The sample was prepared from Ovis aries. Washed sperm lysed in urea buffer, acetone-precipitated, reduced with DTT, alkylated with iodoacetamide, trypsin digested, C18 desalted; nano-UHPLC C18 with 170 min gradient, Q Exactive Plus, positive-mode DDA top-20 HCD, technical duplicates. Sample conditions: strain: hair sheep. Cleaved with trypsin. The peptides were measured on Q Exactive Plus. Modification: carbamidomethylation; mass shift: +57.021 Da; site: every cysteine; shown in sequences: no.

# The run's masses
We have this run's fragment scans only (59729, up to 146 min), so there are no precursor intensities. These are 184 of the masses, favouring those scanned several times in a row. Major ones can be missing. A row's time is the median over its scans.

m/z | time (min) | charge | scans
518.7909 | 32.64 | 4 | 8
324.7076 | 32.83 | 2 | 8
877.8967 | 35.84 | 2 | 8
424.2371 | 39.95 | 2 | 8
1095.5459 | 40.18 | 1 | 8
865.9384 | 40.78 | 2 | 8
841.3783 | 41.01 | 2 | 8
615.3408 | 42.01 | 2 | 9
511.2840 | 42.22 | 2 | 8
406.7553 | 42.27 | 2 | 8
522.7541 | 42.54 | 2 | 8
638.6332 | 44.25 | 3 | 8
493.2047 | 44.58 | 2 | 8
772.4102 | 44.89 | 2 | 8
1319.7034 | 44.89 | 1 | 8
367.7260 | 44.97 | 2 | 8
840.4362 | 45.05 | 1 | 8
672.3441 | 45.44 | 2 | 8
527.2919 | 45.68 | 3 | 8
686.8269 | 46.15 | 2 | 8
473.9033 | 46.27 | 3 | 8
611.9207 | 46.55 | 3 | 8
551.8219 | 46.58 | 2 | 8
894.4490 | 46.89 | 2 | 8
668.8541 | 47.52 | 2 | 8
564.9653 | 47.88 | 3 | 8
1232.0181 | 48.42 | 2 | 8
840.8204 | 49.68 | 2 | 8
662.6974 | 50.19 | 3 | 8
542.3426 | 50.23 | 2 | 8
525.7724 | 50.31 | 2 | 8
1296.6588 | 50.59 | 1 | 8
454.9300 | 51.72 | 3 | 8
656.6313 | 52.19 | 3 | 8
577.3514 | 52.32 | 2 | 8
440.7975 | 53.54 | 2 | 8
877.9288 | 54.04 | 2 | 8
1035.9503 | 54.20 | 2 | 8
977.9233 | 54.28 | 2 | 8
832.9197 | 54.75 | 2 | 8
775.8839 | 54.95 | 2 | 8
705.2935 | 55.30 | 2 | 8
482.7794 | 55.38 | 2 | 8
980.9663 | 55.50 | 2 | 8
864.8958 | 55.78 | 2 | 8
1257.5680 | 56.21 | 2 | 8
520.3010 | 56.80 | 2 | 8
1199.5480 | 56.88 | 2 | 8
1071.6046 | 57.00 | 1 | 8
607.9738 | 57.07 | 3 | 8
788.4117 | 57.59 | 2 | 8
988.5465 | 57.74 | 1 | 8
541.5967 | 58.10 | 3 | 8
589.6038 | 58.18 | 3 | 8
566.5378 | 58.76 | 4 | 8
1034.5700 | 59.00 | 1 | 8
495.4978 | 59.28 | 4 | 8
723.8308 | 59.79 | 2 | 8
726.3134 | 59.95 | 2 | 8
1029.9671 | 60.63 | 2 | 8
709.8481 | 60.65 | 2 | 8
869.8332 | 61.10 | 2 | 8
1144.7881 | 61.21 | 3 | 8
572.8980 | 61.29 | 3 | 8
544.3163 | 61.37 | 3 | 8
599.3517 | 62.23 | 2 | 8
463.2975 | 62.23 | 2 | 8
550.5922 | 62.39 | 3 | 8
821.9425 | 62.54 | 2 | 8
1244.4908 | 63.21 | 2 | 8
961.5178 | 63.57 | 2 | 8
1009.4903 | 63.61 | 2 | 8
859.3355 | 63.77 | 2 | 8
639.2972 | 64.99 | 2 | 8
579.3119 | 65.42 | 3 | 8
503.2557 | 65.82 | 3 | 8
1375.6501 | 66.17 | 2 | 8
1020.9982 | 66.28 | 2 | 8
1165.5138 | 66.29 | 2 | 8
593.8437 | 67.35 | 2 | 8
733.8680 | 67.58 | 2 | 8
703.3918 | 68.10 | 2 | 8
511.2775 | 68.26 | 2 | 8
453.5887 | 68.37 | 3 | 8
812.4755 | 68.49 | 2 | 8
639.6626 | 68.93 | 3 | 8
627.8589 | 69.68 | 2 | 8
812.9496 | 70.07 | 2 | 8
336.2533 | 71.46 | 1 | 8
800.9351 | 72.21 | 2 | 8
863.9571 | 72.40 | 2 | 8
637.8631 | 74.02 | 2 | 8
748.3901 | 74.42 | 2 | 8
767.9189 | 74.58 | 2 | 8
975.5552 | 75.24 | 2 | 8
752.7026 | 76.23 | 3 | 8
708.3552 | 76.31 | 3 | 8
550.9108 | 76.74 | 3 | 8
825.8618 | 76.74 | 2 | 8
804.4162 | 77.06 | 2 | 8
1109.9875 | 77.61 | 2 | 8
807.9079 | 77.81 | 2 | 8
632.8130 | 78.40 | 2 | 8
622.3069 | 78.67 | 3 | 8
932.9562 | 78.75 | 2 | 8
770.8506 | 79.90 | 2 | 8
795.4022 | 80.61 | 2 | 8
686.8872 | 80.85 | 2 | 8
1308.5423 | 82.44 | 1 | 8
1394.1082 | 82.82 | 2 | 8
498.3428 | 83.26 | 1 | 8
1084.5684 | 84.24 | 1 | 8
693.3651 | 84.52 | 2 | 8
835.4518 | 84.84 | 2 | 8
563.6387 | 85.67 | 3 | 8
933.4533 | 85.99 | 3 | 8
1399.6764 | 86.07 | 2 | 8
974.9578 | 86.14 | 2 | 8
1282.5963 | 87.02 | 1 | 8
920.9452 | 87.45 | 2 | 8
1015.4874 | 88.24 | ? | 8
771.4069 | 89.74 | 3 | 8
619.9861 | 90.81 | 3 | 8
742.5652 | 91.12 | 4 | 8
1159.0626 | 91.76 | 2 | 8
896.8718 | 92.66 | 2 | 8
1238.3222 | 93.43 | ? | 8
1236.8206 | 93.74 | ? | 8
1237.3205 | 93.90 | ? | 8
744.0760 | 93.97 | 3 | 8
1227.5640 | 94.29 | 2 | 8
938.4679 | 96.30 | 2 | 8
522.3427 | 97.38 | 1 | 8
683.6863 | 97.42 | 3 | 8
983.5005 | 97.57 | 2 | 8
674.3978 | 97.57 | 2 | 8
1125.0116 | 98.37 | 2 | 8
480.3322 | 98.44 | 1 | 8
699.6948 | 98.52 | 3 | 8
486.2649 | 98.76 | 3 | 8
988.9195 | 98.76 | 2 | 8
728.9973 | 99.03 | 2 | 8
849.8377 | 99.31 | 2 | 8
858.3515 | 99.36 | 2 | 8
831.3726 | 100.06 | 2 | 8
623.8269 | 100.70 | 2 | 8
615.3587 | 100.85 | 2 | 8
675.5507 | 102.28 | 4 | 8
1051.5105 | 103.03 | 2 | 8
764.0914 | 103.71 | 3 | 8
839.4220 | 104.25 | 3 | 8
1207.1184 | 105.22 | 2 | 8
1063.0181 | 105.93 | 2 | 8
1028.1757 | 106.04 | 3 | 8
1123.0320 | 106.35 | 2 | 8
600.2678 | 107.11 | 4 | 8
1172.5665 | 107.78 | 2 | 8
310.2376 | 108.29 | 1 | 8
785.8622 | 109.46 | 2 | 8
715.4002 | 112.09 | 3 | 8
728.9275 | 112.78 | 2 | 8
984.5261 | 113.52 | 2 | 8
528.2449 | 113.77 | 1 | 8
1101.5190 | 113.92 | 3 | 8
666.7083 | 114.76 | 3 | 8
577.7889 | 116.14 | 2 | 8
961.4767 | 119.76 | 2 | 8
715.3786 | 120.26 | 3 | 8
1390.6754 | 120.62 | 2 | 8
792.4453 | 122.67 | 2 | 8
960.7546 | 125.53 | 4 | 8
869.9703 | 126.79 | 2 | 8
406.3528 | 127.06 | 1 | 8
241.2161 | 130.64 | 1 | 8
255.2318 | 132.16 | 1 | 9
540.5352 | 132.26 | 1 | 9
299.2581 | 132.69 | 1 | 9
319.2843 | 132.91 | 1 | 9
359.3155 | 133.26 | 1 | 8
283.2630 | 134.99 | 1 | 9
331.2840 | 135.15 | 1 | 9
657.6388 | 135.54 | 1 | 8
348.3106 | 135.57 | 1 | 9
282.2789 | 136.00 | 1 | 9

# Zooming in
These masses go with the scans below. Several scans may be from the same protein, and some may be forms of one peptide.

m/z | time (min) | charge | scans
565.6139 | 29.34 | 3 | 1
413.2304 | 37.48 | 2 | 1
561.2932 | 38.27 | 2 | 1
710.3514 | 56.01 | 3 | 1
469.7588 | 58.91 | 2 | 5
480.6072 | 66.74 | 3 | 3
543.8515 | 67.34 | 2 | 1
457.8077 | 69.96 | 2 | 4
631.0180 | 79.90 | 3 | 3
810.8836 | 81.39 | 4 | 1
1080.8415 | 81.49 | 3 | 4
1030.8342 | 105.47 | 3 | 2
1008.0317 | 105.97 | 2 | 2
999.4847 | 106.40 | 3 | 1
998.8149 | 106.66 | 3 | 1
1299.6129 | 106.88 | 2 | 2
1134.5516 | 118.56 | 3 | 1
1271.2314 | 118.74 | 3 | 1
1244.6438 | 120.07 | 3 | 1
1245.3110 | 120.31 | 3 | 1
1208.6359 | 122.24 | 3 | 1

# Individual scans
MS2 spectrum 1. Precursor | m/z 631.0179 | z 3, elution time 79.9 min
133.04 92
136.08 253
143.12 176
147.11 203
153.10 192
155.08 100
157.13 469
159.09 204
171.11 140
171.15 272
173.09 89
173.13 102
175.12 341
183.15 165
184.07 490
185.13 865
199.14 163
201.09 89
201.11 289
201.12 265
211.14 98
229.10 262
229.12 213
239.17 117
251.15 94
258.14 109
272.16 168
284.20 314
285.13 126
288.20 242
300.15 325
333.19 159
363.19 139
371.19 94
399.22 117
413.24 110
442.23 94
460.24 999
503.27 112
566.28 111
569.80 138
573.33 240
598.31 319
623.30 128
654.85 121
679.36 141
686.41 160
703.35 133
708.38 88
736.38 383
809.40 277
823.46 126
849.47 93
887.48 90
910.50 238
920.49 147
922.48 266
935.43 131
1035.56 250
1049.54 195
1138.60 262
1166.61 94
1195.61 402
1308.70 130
Interpreted peaks: y1 147.11, y3 363.19, y4 460.24, y5 573.33, y6 686.41, y7 823.46, y8 910.50, y10 1138.60, y10^2+ 569.80, y11 1195.61, y11^2+ 598.31, y12 1308.70, y12^2+ 654.85, b2 185.13, b3 284.20, y2-H2O 258.14, y3-H2O^2+ 173.09, y4-H2O 442.23, a2 157.13, int(AV-CO) 143.12, int(GP) 155.08, int(AV) 171.11, int(VV-CO) 171.15, int(LP-CO) 183.15, int(VV) 199.14, int(EA) 201.09, int(PM-CO) 201.11, int(VE-CO) 201.12, int(LP) 211.14, int(PM) 229.10, int(VE) 229.12, int(HL) 251.15, int(VEA) 300.15, int(EALG) 371.19, int(AVVE) 399.22, int(PMSHL) 566.28, int(PMSHLL) 679.36
Candidate: LAVVEALGPMSHLLPSEK
How sure: 99%

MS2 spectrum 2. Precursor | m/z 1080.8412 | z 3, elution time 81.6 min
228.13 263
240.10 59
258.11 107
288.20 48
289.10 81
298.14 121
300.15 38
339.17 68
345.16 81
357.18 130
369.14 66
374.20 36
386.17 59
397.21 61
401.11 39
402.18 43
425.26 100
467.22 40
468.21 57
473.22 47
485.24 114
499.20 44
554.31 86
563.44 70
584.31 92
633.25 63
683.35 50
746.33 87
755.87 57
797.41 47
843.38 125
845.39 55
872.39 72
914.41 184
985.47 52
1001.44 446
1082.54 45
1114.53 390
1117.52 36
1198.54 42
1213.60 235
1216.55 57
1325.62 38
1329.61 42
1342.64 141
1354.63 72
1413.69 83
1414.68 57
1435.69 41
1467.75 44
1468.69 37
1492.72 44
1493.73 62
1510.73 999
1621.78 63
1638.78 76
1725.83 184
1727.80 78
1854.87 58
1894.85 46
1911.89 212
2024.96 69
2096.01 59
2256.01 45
Interpreted peaks: y2 288.20, y3 425.26, y4 554.31, y5 683.35, y6 843.38, y7 914.41, y8 1001.44, y9 1114.53, y10 1213.60, y11 1342.64, y12 1413.69, y13 1510.73, y13^2+ 755.87, y14 1638.78, y15 1725.83, y16 1854.87, y17 1911.89, y18 2024.96, y19 2096.01, y20 2256.01, b2 228.13, b3 357.18, b4 485.24, b5 584.31, b8 872.39, b9 985.47, b11 1216.55, b12 1329.61, y11-NH3 1325.62, y13-H2O 1492.72, y13-NH3 1493.73, y14-NH3 1621.78, y17-NH3 1894.85, b3-H2O 339.17, b4-H2O 467.22, b4-NH3 468.21, b11-H2O 1198.54, int(QE-H2O) 240.10, int(QE) 258.11, int(CGA) 289.10, int(PAE) 298.14, int(LGE) 300.15, int(ALC) 345.16, int(QEQ) 386.17, int(PAEV) 397.21, int(CGAL) 402.18
Candidate: VQEQVCGALCALGESQPAEVLSACEEHLR
How sure: 99%

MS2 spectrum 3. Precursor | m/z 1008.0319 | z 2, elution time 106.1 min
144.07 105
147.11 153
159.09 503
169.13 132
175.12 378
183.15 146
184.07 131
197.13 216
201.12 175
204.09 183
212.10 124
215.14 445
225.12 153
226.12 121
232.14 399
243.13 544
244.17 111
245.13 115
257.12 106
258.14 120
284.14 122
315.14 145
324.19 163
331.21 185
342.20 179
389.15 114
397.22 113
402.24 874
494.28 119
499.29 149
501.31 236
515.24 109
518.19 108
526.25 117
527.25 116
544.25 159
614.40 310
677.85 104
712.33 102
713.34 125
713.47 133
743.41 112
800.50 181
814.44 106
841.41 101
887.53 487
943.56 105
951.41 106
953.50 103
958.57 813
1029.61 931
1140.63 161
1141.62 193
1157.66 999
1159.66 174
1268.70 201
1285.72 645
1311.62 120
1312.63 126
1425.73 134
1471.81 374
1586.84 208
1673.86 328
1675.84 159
Interpreted peaks: y1 175.12, y2 232.14, y3 331.21, y4 402.24, y5 501.31, y6 614.40, y7 713.47, y8 800.50, y9 887.53, y10 958.57, y11 1029.61, y12 1157.66, y13 1285.72, y14 1471.81, y15 1586.84, y16 1673.86, b2 243.13, b3 342.20, y12-NH3 1140.63, y13-NH3 1268.70, b2-H2O 225.12, b3-H2O 324.19, b5-H2O 526.25, b6-H2O 712.33, a2 215.14, int(QQ) 257.12, int(WQ) 315.14, int(SDW) 389.15, immonium W 159.09
Candidate: ELVSDWQQAASSVLVAVGR
How sure: 99%

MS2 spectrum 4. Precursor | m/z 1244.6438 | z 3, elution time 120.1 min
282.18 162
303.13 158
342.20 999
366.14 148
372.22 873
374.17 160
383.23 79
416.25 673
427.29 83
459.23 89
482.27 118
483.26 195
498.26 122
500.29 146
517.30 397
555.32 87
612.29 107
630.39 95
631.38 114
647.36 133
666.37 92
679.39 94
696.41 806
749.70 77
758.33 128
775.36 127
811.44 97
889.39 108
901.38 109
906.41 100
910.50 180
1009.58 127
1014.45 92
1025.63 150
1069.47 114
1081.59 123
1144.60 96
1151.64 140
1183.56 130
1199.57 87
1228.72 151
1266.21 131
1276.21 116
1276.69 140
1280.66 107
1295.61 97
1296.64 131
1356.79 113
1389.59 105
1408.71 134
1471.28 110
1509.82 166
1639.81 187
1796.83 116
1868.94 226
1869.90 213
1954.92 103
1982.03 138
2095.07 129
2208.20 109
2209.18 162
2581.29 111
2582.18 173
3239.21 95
Interpreted peaks: y3 372.22, y4 500.29, y6 696.41, y7 811.44, y8 910.50, y9 1009.58, y11 1151.64, y12 1280.66, y14 1509.82, y17 1868.94, y18 1982.03, y19 2095.07, y20 2208.20, b3 342.20, y4-H2O 482.27, y4-NH3 483.26, y6-NH3 679.39, int(LPA) 282.18, int(PALT) 383.23, int(PALTD) 498.26
Candidate: VELLPALTDNYMYLLIDEDTKEAAVVDPVQPQK at M+1
How sure: 90%

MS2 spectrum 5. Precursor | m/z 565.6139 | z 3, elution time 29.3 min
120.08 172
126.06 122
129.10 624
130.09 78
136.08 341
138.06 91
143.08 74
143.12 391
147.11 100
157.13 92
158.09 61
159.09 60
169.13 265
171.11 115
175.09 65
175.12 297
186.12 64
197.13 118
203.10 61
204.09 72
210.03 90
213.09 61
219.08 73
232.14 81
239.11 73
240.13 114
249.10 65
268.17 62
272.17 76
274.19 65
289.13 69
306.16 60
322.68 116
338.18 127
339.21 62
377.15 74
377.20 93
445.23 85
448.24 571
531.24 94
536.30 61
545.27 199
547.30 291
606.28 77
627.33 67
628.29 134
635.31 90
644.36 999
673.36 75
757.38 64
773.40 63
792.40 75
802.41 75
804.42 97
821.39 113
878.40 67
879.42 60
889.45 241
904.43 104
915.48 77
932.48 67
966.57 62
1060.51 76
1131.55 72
Interpreted peaks: y1 175.12, y2 306.16, y3 377.20, y4 448.24, y5 547.30, y6 644.36, y6^2+ 322.68, y7 773.40, y10 1060.51, y11 1131.55, b2 171.11, b8 821.39, y1-NH3 158.09, y2-NH3 289.13, y6-NH3 627.33, b9-H2O 904.43, a2 143.12, int(AA) 143.08, int(PV-CO) 169.13, int(PV) 197.13, int(PVA) 268.17, int(PVAA) 339.21
Candidate: AVQQHAGETEPVAAMR
How sure: 99%

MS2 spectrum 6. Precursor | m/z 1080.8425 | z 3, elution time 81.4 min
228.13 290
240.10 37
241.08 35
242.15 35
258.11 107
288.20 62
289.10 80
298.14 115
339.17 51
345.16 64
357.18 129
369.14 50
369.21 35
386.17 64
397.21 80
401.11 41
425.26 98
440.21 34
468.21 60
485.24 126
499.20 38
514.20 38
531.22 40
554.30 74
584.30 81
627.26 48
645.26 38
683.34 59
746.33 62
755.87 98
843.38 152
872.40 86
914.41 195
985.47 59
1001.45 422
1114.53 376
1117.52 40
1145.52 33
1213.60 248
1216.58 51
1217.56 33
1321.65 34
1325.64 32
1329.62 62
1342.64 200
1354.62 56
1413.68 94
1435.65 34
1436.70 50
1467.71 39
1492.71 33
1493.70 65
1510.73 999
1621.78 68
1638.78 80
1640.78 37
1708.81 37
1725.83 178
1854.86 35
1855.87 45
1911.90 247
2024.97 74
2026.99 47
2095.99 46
The same precursor as scan 2 and at about the same time. Shared peaks include that scan's y13, y13^2+, y14, y15, y16, y17, y18 and y19.
Interpreted peaks: y2 288.20, y3 425.26, y4 554.30, y5 683.34, y6 843.38, y7 914.41, y8 1001.45, y9 1114.53, y10 1213.60, y11 1342.64, y12 1413.68, y13 1510.73, y13^2+ 755.87, y14 1638.78, y15 1725.83, y16 1854.86, y17 1911.90, y18 2024.97, y19 2095.99, b2 228.13, b3 357.18, b4 485.24, b5 584.30, b8 872.40, b9 985.47, b12 1329.62, y13-H2O 1492.71, y13-NH3 1493.70, b3-H2O 339.17, b4-NH3 468.21, int(QE-H2O) 240.10, int(GAL) 242.15, int(QE) 258.11, int(CGA) 289.10, int(PAE) 298.14, int(ALC) 345.16, int(QEQ) 386.17, int(PAEV) 397.21, y16 isotope 1855.87
Candidate: VQEQVCGALCALGESQPAEVLSACEEHLR
How sure: 99%

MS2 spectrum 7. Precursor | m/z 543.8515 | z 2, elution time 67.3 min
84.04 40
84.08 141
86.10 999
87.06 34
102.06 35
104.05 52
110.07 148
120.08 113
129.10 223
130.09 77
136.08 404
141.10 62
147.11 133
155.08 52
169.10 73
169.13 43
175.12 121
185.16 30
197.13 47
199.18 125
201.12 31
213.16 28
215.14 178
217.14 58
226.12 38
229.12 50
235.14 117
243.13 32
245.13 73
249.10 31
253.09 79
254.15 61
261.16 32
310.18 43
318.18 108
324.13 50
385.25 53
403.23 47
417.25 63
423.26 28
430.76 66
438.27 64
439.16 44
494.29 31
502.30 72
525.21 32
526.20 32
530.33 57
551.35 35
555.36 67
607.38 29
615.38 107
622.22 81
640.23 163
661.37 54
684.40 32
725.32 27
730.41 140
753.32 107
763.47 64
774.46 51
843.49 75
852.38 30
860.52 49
Interpreted peaks: y1 147.11, y2 310.18, y3 423.26, y4 494.29, y5 607.38, y7 763.47, y8 860.52, y8^2+ 430.76, y1-H2O 129.10, y1-NH3 130.09, y8-NH3 843.49, a2 199.18, int(PGV) 254.15, int(PGVLA) 438.27, int(PGVLAL) 551.35, immonium K-NH3 84.08, immonium L/I 86.10, immonium Y 136.08
Candidate: LLPGVLALYK
How sure: 99%
Probable second peptide in the scan: DHADSNIVIMLVGNK (3+), giving b2 253.09, y2 261.16, y3 318.18, b3 324.13, y4 417.25, b4 439.16, y5 530.33, b6 640.23, y6 661.37, b7 753.32, y7 774.46, b8 852.38

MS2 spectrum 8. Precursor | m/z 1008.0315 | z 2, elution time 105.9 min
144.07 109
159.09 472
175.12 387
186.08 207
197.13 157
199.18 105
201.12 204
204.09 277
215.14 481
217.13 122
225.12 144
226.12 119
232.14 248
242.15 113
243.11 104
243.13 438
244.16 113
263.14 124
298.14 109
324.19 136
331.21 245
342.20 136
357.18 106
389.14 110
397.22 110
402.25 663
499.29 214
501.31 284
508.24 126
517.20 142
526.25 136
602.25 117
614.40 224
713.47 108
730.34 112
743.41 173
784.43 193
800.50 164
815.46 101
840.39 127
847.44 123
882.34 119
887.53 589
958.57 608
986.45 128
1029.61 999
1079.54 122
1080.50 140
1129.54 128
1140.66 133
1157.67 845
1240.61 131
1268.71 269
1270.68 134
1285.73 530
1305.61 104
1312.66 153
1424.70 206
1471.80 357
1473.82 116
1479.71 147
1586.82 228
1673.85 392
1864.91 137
Same precursor as scan 3 and at about the same time. Shared peaks include that scan's y9, y10, y11, y12, y13, y14, y15 and y16.
Interpreted peaks: y1 175.12, y2 232.14, y3 331.21, y4 402.25, y5 501.31, y6 614.40, y7 713.47, y8 800.50, y9 887.53, y10 958.57, y11 1029.61, y12 1157.67, y13 1285.73, y14 1471.80, y15 1586.82, y16 1673.85, b2 243.13, b3 342.20, b6 730.34, b8 986.45, y12-NH3 1140.66, y13-NH3 1268.71, b2-H2O 225.12, b3-H2O 324.19, b5-H2O 526.25, b7-H2O 840.39, a2 215.14, int(SDW) 389.14, int(SDWQ) 517.20, immonium W 159.09
Candidate: ELVSDWQQAASSVLVAVGR
How sure: 99%

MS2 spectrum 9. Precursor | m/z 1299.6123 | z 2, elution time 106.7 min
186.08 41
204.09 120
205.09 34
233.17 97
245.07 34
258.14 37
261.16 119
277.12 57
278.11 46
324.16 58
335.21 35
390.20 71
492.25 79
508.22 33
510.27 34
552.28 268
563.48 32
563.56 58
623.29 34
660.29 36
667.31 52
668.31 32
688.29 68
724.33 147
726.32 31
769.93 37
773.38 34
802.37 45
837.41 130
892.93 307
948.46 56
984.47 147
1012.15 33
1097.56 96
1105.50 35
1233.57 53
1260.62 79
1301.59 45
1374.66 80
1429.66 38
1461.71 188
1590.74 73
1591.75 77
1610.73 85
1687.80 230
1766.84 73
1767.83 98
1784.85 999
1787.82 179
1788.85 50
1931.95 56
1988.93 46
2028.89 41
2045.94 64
Interpreted peaks: y4 552.28, y6 724.33, y7 837.41, y8 984.47, y9 1097.56, y10 1260.62, y11 1374.66, y12 1461.71, y13 1590.74, y14 1687.80, y15 1784.85, y15^2+ 892.93, y17 1988.93, y18 2045.94, b2 261.16, b3 390.20, b6 667.31, y15-H2O 1766.84, y15-NH3 1767.83, a2 233.17, int(FE) 277.12, int(NY) 278.11, int(PPE) 324.16, int(PPESNY) 688.29, y13 isotope 1591.75
Candidate: LFEYGGFPPESNYLFLGDYVDR
How sure: 99%

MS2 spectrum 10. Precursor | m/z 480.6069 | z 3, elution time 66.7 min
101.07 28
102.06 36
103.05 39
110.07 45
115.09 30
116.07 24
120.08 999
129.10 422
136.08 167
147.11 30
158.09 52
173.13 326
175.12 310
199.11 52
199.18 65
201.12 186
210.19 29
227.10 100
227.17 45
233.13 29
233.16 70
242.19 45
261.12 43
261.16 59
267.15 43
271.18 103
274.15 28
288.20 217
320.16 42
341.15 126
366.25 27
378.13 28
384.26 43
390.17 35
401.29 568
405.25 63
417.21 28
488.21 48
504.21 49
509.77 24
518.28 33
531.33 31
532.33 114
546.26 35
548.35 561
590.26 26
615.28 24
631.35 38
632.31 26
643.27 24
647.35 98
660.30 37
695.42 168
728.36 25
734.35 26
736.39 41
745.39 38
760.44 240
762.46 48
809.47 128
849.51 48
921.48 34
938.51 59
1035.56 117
Interpreted peaks: y1 175.12, y2 288.20, y3 401.29, y4 548.35, y5 695.42, y6 809.47, y7 938.51, y8 1035.56, y8^2+ 518.28, b2 242.19, b3 405.25, b5 631.35, b6 745.39, y1-NH3 158.09, y2-NH3 271.18, y3-NH3 384.26, y4-NH3 531.33, y7-NH3 921.48, y8-NH3^2+ 509.77, b6-NH3 728.36, int(PE-CO) 199.11, int(LL-CO) 199.18, int(PE) 227.10, int(LL) 227.17, int(YP-CO) 233.13, int(FL-CO) 233.16, int(YP) 261.12, int(FL) 261.16, int(PEN) 341.15, int(YPE) 390.17, int(PENF) 488.21, int(YPEN) 504.21, immonium E 102.06, immonium F 120.08, immonium Y 136.08
Candidate: IKYPENFFLLR
How sure: 98%

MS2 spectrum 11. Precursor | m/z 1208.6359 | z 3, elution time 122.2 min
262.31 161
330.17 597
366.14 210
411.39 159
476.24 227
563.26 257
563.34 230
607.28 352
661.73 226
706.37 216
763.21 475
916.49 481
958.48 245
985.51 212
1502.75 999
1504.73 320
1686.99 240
Interpreted peaks: y4 476.24, y5 607.28, y6 706.37, y8 916.49, y14 1502.75, b3 330.17, b9 985.51
Candidate: TLDVQLDSLLVALHTQICVPVESSSPLVMSNQK at M+2
How sure: 60%
Also possible: another sequence or form, probability 40%

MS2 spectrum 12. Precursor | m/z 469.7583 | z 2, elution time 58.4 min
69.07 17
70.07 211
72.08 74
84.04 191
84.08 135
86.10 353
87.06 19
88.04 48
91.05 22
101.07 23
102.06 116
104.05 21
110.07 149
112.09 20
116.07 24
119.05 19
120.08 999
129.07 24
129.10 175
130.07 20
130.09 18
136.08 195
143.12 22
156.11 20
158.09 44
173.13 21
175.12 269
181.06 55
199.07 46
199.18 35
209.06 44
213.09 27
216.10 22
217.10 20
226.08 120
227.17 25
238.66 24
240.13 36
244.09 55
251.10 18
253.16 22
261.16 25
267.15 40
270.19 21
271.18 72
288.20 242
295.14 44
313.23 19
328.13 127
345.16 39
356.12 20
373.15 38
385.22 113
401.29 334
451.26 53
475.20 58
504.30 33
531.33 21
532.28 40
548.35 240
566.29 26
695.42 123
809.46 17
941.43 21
Relative to scan 10, the neutral mass is about 501.30 Da lighter. Recurring here: scan 10's y1, y2, y3, y4, y5 and y6. Shifted by that mass: that scan's b6 to 244.09 (b2 here).
Interpreted peaks: y1 175.12, y2 288.20, y3 401.29, y4 548.35, y5 695.42, y6 809.46, b2 244.09, y1-NH3 158.09, y2-H2O 270.19, y2-NH3 271.18, y4-NH3 531.33, b2-H2O 226.08, b3-H2O 373.15, a1 102.06, a2 216.10, int(LL-CO) 199.18, int(LL) 227.17, int(FL) 261.16, int(FF-CO) 267.15, int(FF) 295.14, immonium E-H2O 84.04, immonium L/I 86.10, immonium N 87.06, immonium R-NH3 112.09, immonium F 120.08
Candidate: ENFFLLR
How sure: 99%

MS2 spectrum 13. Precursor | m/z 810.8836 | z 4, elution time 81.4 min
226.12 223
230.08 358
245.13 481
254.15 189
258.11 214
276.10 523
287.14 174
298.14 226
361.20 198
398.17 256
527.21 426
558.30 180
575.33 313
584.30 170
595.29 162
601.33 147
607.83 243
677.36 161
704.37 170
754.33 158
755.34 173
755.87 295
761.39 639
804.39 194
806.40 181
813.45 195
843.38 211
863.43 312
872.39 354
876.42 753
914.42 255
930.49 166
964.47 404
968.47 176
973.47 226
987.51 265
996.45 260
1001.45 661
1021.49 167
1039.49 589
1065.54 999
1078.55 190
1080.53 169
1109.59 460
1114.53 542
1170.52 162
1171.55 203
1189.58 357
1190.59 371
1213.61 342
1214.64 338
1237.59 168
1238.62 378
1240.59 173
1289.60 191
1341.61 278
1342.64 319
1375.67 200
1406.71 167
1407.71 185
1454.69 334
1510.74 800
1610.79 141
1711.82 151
The same neutral mass as scan 6, at another charge and at about the same time. The peaks in common include scan 6's y6, y7, y8, y9, y10, y11, y13 and y13^2+.
Interpreted peaks: y6 843.38, y7 914.42, y8 1001.45, y9 1114.53, y10 1213.61, y11 1342.64, y13 1510.74, y13^2+ 755.87, y15^2+ 863.43, b5 584.30, b8 872.39, y23-NH3^2+ 1240.59, int(PAE) 298.14
Candidate: VQEQVCGALCALGESQPAEVLSACEEHLR
How sure: 90%

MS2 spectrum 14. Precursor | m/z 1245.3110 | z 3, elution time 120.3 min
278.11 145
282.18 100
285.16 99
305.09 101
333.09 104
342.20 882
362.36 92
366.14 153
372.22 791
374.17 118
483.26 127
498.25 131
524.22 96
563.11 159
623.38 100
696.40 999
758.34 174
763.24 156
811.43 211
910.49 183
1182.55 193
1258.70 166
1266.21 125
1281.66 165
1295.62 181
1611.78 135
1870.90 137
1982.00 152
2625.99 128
Interpreted peaks: y3 372.22, y6 696.40, y7 811.43, y18 1982.00, b3 342.20, b6 623.38, y4-NH3 483.26, int(NY) 278.11, int(LPA) 282.18, int(PALTD) 498.25
Candidate: VELLPALTDNYMYLLIDEDTKEAAVVDPVQPQK at M+3
How sure: 55%
Also possible: another sequence or form, probability 45%

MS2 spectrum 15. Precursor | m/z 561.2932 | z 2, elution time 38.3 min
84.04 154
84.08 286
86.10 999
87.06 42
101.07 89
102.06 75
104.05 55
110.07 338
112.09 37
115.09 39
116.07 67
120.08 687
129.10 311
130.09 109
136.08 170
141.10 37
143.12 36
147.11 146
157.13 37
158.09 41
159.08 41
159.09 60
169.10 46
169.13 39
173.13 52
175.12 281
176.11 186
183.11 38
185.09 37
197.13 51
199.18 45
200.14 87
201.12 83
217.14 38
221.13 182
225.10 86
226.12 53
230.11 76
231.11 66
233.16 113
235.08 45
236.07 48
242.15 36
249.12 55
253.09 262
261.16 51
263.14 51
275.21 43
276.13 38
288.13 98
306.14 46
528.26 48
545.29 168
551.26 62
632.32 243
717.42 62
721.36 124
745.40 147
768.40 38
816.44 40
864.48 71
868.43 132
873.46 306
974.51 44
Interpreted peaks: y1 175.12, y4 545.29, y5 632.32, y6 745.40, y7 816.44, y8 873.46, y9 974.51, b2 249.12, b3 306.14, y1-NH3 158.09, y4-NH3 528.26, b2-H2O 231.11, b3-H2O 288.13, a2 221.13, int(TG) 159.08, int(LS-CO) 173.13, int(LS-H2O) 183.11, int(SP) 185.09, int(LS) 201.12, int(TGA) 230.11, int(GAL) 242.15, immonium L/I 86.10, immonium R-NH3 112.09, immonium F 120.08
Candidate: FTGALSPLCR
How sure: 99%

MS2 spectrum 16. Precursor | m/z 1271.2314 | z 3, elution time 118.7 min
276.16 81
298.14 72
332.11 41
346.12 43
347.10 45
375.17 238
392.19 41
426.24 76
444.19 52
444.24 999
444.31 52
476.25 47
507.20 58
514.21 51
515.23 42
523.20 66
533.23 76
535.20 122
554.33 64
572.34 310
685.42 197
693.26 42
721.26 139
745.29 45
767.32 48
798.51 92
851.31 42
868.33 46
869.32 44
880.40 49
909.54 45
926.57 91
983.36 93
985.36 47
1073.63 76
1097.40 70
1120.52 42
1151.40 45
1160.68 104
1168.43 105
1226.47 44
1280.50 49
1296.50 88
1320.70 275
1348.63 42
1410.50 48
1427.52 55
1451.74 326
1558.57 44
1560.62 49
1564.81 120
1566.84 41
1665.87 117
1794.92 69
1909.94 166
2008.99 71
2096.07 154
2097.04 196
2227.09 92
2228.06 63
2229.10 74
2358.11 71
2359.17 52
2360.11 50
Interpreted peaks: y2 276.16, y4 444.24, y5 572.34, y6 685.42, y7 798.51, y8 926.57, y9 1073.63, y10 1160.68, y11 1320.70, y12 1451.74, y13 1564.81, y14 1665.87, y15 1794.92, y16 1909.94, y17 2008.99, y18 2096.07, y19 2227.09, y20 2358.11, b5 533.23, b6 693.26, y4-H2O 426.24, y5-H2O 554.33, y8-NH3 909.54, b5-H2O 515.23, int(PAE) 298.14, int(DET) 346.12, int(CGE) 347.10, int(PNY) 375.17, int(SFQI) 476.25, int(CSFQ) 523.20, int(PNYC) 535.20, int(PNYCGE) 721.26
Candidate: SAPNYCGEFDNAGAMMSVDETLMCSFQILKPAEK
How sure: 99%

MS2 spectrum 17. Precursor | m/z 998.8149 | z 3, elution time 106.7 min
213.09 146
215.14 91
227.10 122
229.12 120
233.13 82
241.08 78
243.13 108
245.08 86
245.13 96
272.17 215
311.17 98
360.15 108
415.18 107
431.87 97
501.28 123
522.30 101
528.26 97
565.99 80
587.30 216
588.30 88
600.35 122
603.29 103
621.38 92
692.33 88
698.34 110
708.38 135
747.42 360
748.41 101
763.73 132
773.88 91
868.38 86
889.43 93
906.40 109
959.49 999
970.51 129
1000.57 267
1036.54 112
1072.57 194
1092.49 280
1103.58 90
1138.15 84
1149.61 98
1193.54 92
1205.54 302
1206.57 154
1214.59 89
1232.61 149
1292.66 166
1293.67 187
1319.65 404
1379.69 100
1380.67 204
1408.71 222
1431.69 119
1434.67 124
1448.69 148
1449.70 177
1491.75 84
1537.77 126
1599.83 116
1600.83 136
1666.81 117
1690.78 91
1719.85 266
Interpreted peaks: y2 272.17, y4 501.28, y5 600.35, y6 747.42, y8 959.49, y9 1072.57, y10 1232.61, y11 1319.65, y12 1448.69, y14 1690.78, b3 415.18, b4 528.26, b7 906.40, b9 1092.49, b10 1205.54, b10^2+ 603.29, b13^2+ 773.88, y10-H2O 1214.59, y24-H2O^2+ 1431.69, int(PD) 213.09, int(EL-CO) 215.14, int(VE) 229.12, int(EL) 243.13, int(PDF) 360.15, y12 isotope 1449.70
Candidate: NHYLNTYEGLVELESCLPDFVTQPR
How sure: 99%

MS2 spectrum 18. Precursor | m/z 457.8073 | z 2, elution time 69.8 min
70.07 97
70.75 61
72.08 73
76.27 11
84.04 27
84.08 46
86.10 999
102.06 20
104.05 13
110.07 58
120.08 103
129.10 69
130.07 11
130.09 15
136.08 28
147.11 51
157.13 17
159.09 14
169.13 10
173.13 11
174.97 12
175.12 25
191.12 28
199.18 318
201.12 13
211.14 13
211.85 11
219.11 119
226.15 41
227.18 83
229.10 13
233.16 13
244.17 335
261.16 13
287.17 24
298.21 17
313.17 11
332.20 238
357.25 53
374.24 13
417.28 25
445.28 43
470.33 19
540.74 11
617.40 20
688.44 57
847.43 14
Interpreted peaks: y1 147.11, y2 244.17, y3 357.25, y4 470.33, y5 617.40, y6 688.44, b2 227.18, b3 298.21, b4 445.28, y1-H2O 129.10, y1-NH3 130.09, y2-H2O 226.15, a2 199.18, a4 417.28, int(AF-CO) 191.12, int(LP) 211.14, int(AF) 219.11, int(FL-CO) 233.16, int(FL) 261.16, int(LAF) 332.20, int(FLL) 374.24, immonium P 70.07, immonium K-NH3 84.08, immonium L/I 86.10, immonium F 120.08
Candidate: LLAFLLPK
How sure: 99%

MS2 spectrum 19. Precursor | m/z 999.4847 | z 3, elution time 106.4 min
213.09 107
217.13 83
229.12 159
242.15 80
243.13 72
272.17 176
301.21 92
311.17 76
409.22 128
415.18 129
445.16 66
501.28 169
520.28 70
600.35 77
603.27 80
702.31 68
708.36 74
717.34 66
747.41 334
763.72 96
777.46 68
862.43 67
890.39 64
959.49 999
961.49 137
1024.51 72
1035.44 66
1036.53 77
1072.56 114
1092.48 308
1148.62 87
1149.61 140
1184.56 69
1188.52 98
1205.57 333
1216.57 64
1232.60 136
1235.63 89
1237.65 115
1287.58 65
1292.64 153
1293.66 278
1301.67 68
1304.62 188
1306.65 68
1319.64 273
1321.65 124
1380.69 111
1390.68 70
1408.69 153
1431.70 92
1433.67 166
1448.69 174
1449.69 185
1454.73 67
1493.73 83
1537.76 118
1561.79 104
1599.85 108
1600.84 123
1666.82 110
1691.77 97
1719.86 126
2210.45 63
Interpreted peaks: y2 272.17, y4 501.28, y5 600.35, y6 747.41, y7 862.43, y8 959.49, y9 1072.56, y10 1232.60, y11 1319.64, y12 1448.69, y13 1561.79, b3 415.18, b8 1035.44, b9 1092.48, b10 1205.57, b10^2+ 603.27, b11 1304.62, b12 1433.67, b12^2+ 717.34, y24-H2O^2+ 1431.70, b10-NH3 1188.52, b11-NH3 1287.58, int(PD) 213.09, int(VE) 229.12, int(EL) 243.13, y12 isotope 1449.69
Candidate: NHYLNTYEGLVELESCLPDFVTQPR at M+2
How sure: 99%

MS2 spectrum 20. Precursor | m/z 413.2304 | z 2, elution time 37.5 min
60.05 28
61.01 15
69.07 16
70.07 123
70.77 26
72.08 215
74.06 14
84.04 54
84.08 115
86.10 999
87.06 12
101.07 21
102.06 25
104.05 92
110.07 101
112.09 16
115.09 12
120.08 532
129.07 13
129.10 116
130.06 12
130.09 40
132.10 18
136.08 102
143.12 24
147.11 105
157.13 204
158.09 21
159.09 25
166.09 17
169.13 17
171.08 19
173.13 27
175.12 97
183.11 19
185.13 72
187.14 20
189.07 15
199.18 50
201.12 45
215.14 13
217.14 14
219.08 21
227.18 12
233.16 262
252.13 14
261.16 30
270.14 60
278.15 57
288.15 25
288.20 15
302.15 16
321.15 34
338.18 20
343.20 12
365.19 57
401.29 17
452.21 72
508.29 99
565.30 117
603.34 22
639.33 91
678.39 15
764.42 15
Interpreted peaks: y1 147.11, y2 278.15, y3 365.19, y4 452.21, y5 565.30, y6 678.39, b2 261.16, y1-H2O 129.10, y1-NH3 130.09, a2 233.16, int(LS-CO) 173.13, int(LS-H2O) 183.11, int(IL-CO) 199.18, int(LS) 201.12, int(SM) 219.08, int(IL) 227.18, int(LSS-H2O) 270.14, int(LSS) 288.15, immonium S 60.05, immonium K-NH3 84.08, immonium L/I 86.10, immonium M 104.05, immonium F 120.08
Candidate: FILSSMK
How sure: 95%

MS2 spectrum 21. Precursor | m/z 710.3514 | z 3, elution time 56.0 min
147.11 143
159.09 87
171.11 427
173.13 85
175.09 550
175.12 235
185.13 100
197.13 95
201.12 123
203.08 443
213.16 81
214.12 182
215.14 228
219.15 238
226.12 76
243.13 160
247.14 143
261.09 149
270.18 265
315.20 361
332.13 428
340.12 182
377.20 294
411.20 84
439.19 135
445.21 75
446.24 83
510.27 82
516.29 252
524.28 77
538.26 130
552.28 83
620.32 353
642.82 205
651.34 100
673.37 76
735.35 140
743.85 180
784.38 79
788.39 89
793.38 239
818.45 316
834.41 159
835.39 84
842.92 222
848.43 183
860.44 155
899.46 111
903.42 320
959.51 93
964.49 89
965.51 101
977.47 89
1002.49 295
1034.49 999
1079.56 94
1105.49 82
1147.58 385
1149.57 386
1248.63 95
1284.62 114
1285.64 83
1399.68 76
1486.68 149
Interpreted peaks: y1 175.12, y3 377.20, y5 620.32, y6 735.35, y7 848.43, y8 977.47, y9 1034.49, y10 1147.58, y11^2+ 642.82, y13^2+ 743.85, y14^2+ 793.38, y15^2+ 842.92, y16^2+ 899.46, b2 203.08, b3 332.13, b4 445.21, y14-H2O^2+ 784.38, y15-NH3^2+ 834.41, a2 175.09, int(IG) 171.11, int(IV) 213.16, int(EI-CO) 215.14, int(EI) 243.13, int(ME) 261.09, int(SDH) 340.12, int(VSDH) 439.19
Candidate: AMEIVVSDHIGELDKDMAR
How sure: 99%

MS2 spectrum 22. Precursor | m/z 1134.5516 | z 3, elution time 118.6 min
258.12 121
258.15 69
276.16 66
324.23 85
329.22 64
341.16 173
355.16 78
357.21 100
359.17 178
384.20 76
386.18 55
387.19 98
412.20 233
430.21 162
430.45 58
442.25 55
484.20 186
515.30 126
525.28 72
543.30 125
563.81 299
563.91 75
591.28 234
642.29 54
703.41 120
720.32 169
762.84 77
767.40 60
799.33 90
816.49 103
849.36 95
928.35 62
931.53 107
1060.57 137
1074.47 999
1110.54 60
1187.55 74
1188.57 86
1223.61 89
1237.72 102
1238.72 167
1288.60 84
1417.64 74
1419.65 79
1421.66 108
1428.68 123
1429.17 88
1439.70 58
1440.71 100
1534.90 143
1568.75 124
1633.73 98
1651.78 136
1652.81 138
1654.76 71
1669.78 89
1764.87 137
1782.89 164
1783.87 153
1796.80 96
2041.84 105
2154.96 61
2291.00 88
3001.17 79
Interpreted peaks: y2 276.16, y4 591.28, y5 720.32, y6 849.36, y8 1074.47, y9 1187.55, y10 1288.60, y11 1417.64, y13 1633.73, y14 1796.80, y18 2291.00, y23^2+ 1428.68, b2 258.12, b3 359.17, b4 430.21, b5 543.30, y2-H2O 258.15, y3-H2O 387.19, y23-H2O^2+ 1419.65, b3-H2O 341.16, b4-H2O 412.20, b5-H2O 525.28, a5 515.30, int(IPL) 324.23, int(PQE) 355.16, int(ATAI) 357.21, int(PQEE) 484.20, int(PLLLEH) 703.41, int(PQEEWE) 799.33
Candidate: WATAIPLLLEHLDEYSEETLPQEEWEEK at M+3
How sure: 99%

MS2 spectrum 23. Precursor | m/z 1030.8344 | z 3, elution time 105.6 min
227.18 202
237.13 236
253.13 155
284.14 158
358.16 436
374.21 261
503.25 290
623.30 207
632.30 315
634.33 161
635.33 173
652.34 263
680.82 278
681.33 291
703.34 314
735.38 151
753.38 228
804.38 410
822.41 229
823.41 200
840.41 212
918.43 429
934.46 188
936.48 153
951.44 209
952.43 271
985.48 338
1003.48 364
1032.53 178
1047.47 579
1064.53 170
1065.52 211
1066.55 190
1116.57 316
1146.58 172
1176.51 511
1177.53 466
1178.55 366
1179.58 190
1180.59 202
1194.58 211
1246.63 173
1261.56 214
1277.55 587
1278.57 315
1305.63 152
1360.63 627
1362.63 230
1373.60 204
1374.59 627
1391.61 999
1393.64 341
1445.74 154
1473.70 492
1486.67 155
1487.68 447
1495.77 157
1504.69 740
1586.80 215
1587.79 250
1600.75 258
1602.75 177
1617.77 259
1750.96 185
Interpreted peaks: y3 374.21, y4 503.25, y5 632.30, y6 703.34, y7 804.38, y8 918.43, y9 1047.47, y10 1176.51, y11 1277.55, y12 1391.61, y13 1504.69, y14 1617.77, b2 237.13, b6 652.34, b7 753.38, b8 840.41, b9 1003.48, b10 1116.57, b11^2+ 623.30, b12 1360.63, b12^2+ 680.82, b13 1473.70, b14 1586.80, b21^2+ 1194.58, y12-H2O 1373.60, y12-NH3 1374.59, y13-H2O 1486.67, y13-NH3 1487.68, y14-NH3 1600.75, b6-H2O 634.33, b7-H2O 735.38, b8-H2O 822.41, b9-H2O 985.48, int(II) 227.18, int(LED) 358.16, b12^2+ isotope 681.33, b14 isotope 1587.79
Candidate: VHQSTVTSYLEDIILNTEENTAEEQAR
How sure: 99%

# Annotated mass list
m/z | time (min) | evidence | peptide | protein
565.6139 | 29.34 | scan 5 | AVQQHAGETEPVAAMR | HAGH
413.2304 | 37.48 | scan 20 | FILSSMK | Maestro heat-like repeat-containing protein family member 1 (A0A836A336)
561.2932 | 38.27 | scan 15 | FTGALSPLCR | Maestro heat-like repeat-containing protein family member 1 (A0A836A336)
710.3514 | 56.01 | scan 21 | AMEIVVSDHIGELDKDMAR | Maestro heat-like repeat-containing protein family member 1 (A0A836A336)
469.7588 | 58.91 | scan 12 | ENFFLLR | PPP1CC
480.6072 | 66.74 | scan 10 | IKYPENFFLLR | PPP1CC
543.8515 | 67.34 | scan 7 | LLPGVLALYK | Maestro heat-like repeat-containing protein family member 1 (A0A836A336)
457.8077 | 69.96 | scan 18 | LLAFLLPK | Maestro heat-like repeat-containing protein family member 1 (A0A836A336)
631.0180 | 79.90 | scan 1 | LAVVEALGPMSHLLPSEK | Maestro heat-like repeat-containing protein family member 1 (A0A836A336)
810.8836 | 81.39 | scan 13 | VQEQVCGALCALGESQPAEVLSACEEHLR | Maestro heat-like repeat-containing protein family member 1 (A0A836A336)
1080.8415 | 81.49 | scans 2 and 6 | VQEQVCGALCALGESQPAEVLSACEEHLR | Maestro heat-like repeat-containing protein family member 1 (A0A836A336)
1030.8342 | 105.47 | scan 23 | VHQSTVTSYLEDIILNTEENTAEEQAR | Cilia- and flagella-associated protein 91 (A0A836AMV8)
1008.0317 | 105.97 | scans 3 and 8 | ELVSDWQQAASSVLVAVGR | Maestro heat-like repeat-containing protein family member 1 (A0A836A336)
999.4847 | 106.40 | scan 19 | NHYLNTYEGLVELESCLPDFVTQPR at M+2 | Cilia- and flagella-associated protein 91 (A0A836AMV8)
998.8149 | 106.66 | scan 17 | NHYLNTYEGLVELESCLPDFVTQPR | Cilia- and flagella-associated protein 91 (A0A836AMV8)
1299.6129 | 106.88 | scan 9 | LFEYGGFPPESNYLFLGDYVDR | PPP1CC
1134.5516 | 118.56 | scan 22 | WATAIPLLLEHLDEYSEETLPQEEWEEK at M+3 | Maestro heat-like repeat-containing protein family member 1 (A0A836A336)
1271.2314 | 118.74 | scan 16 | SAPNYCGEFDNAGAMMSVDETLMCSFQILKPAEK | PPP1CC
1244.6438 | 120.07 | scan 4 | VELLPALTDNYMYLLIDEDTKEAAVVDPVQPQK at M+1 | HAGH
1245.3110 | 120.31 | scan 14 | VELLPALTDNYMYLLIDEDTKEAAVVDPVQPQK at M+3 (uncertain) | HAGH, if the peptide is right
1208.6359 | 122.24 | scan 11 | TLDVQLDSLLVALHTQICVPVESSSPLVMSNQK at M+2 (uncertain) | Maestro heat-like repeat-containing protein family member 1 (A0A836A336), if the peptide is right

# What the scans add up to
- Scans 1, 2, 3, 6, 7, 8, 13, 15, 18, 20, 21 and 22: 9 peptides of Maestro heat-like repeat-containing protein family member 1 (JEQ12_019127, A0A836A336). These scans cover residues 19-47, 63-81, 96-114, 236-253, 261-270, 345-352, 385-391, 492-501 and 574-601 of its 1660 residues. Scan 11 may belong here too.
- Scans 4 and 5: 2 peptides of Hydroxyacylglutathione hydrolase (HAGH, A0AC11D2W4). These scans cover residues 51-83 and 279-294 of its 308 residues. Scan 14 may belong here too.
- Scans 9, 10, 12 and 16: 4 peptides of Protein phosphatase 1 catalytic subunit gamma (PPP1CC, A0AC11BTP7). These scans cover residues 75-96, 112-122 and 268-301 of its 337 residues.
- Scans 17, 19 and 23: 2 peptides of Cilia- and flagella-associated protein 91 (JEQ12_001395, A0A836AMV8). These scans cover residues 392-416 and 637-663 of its 1187 residues.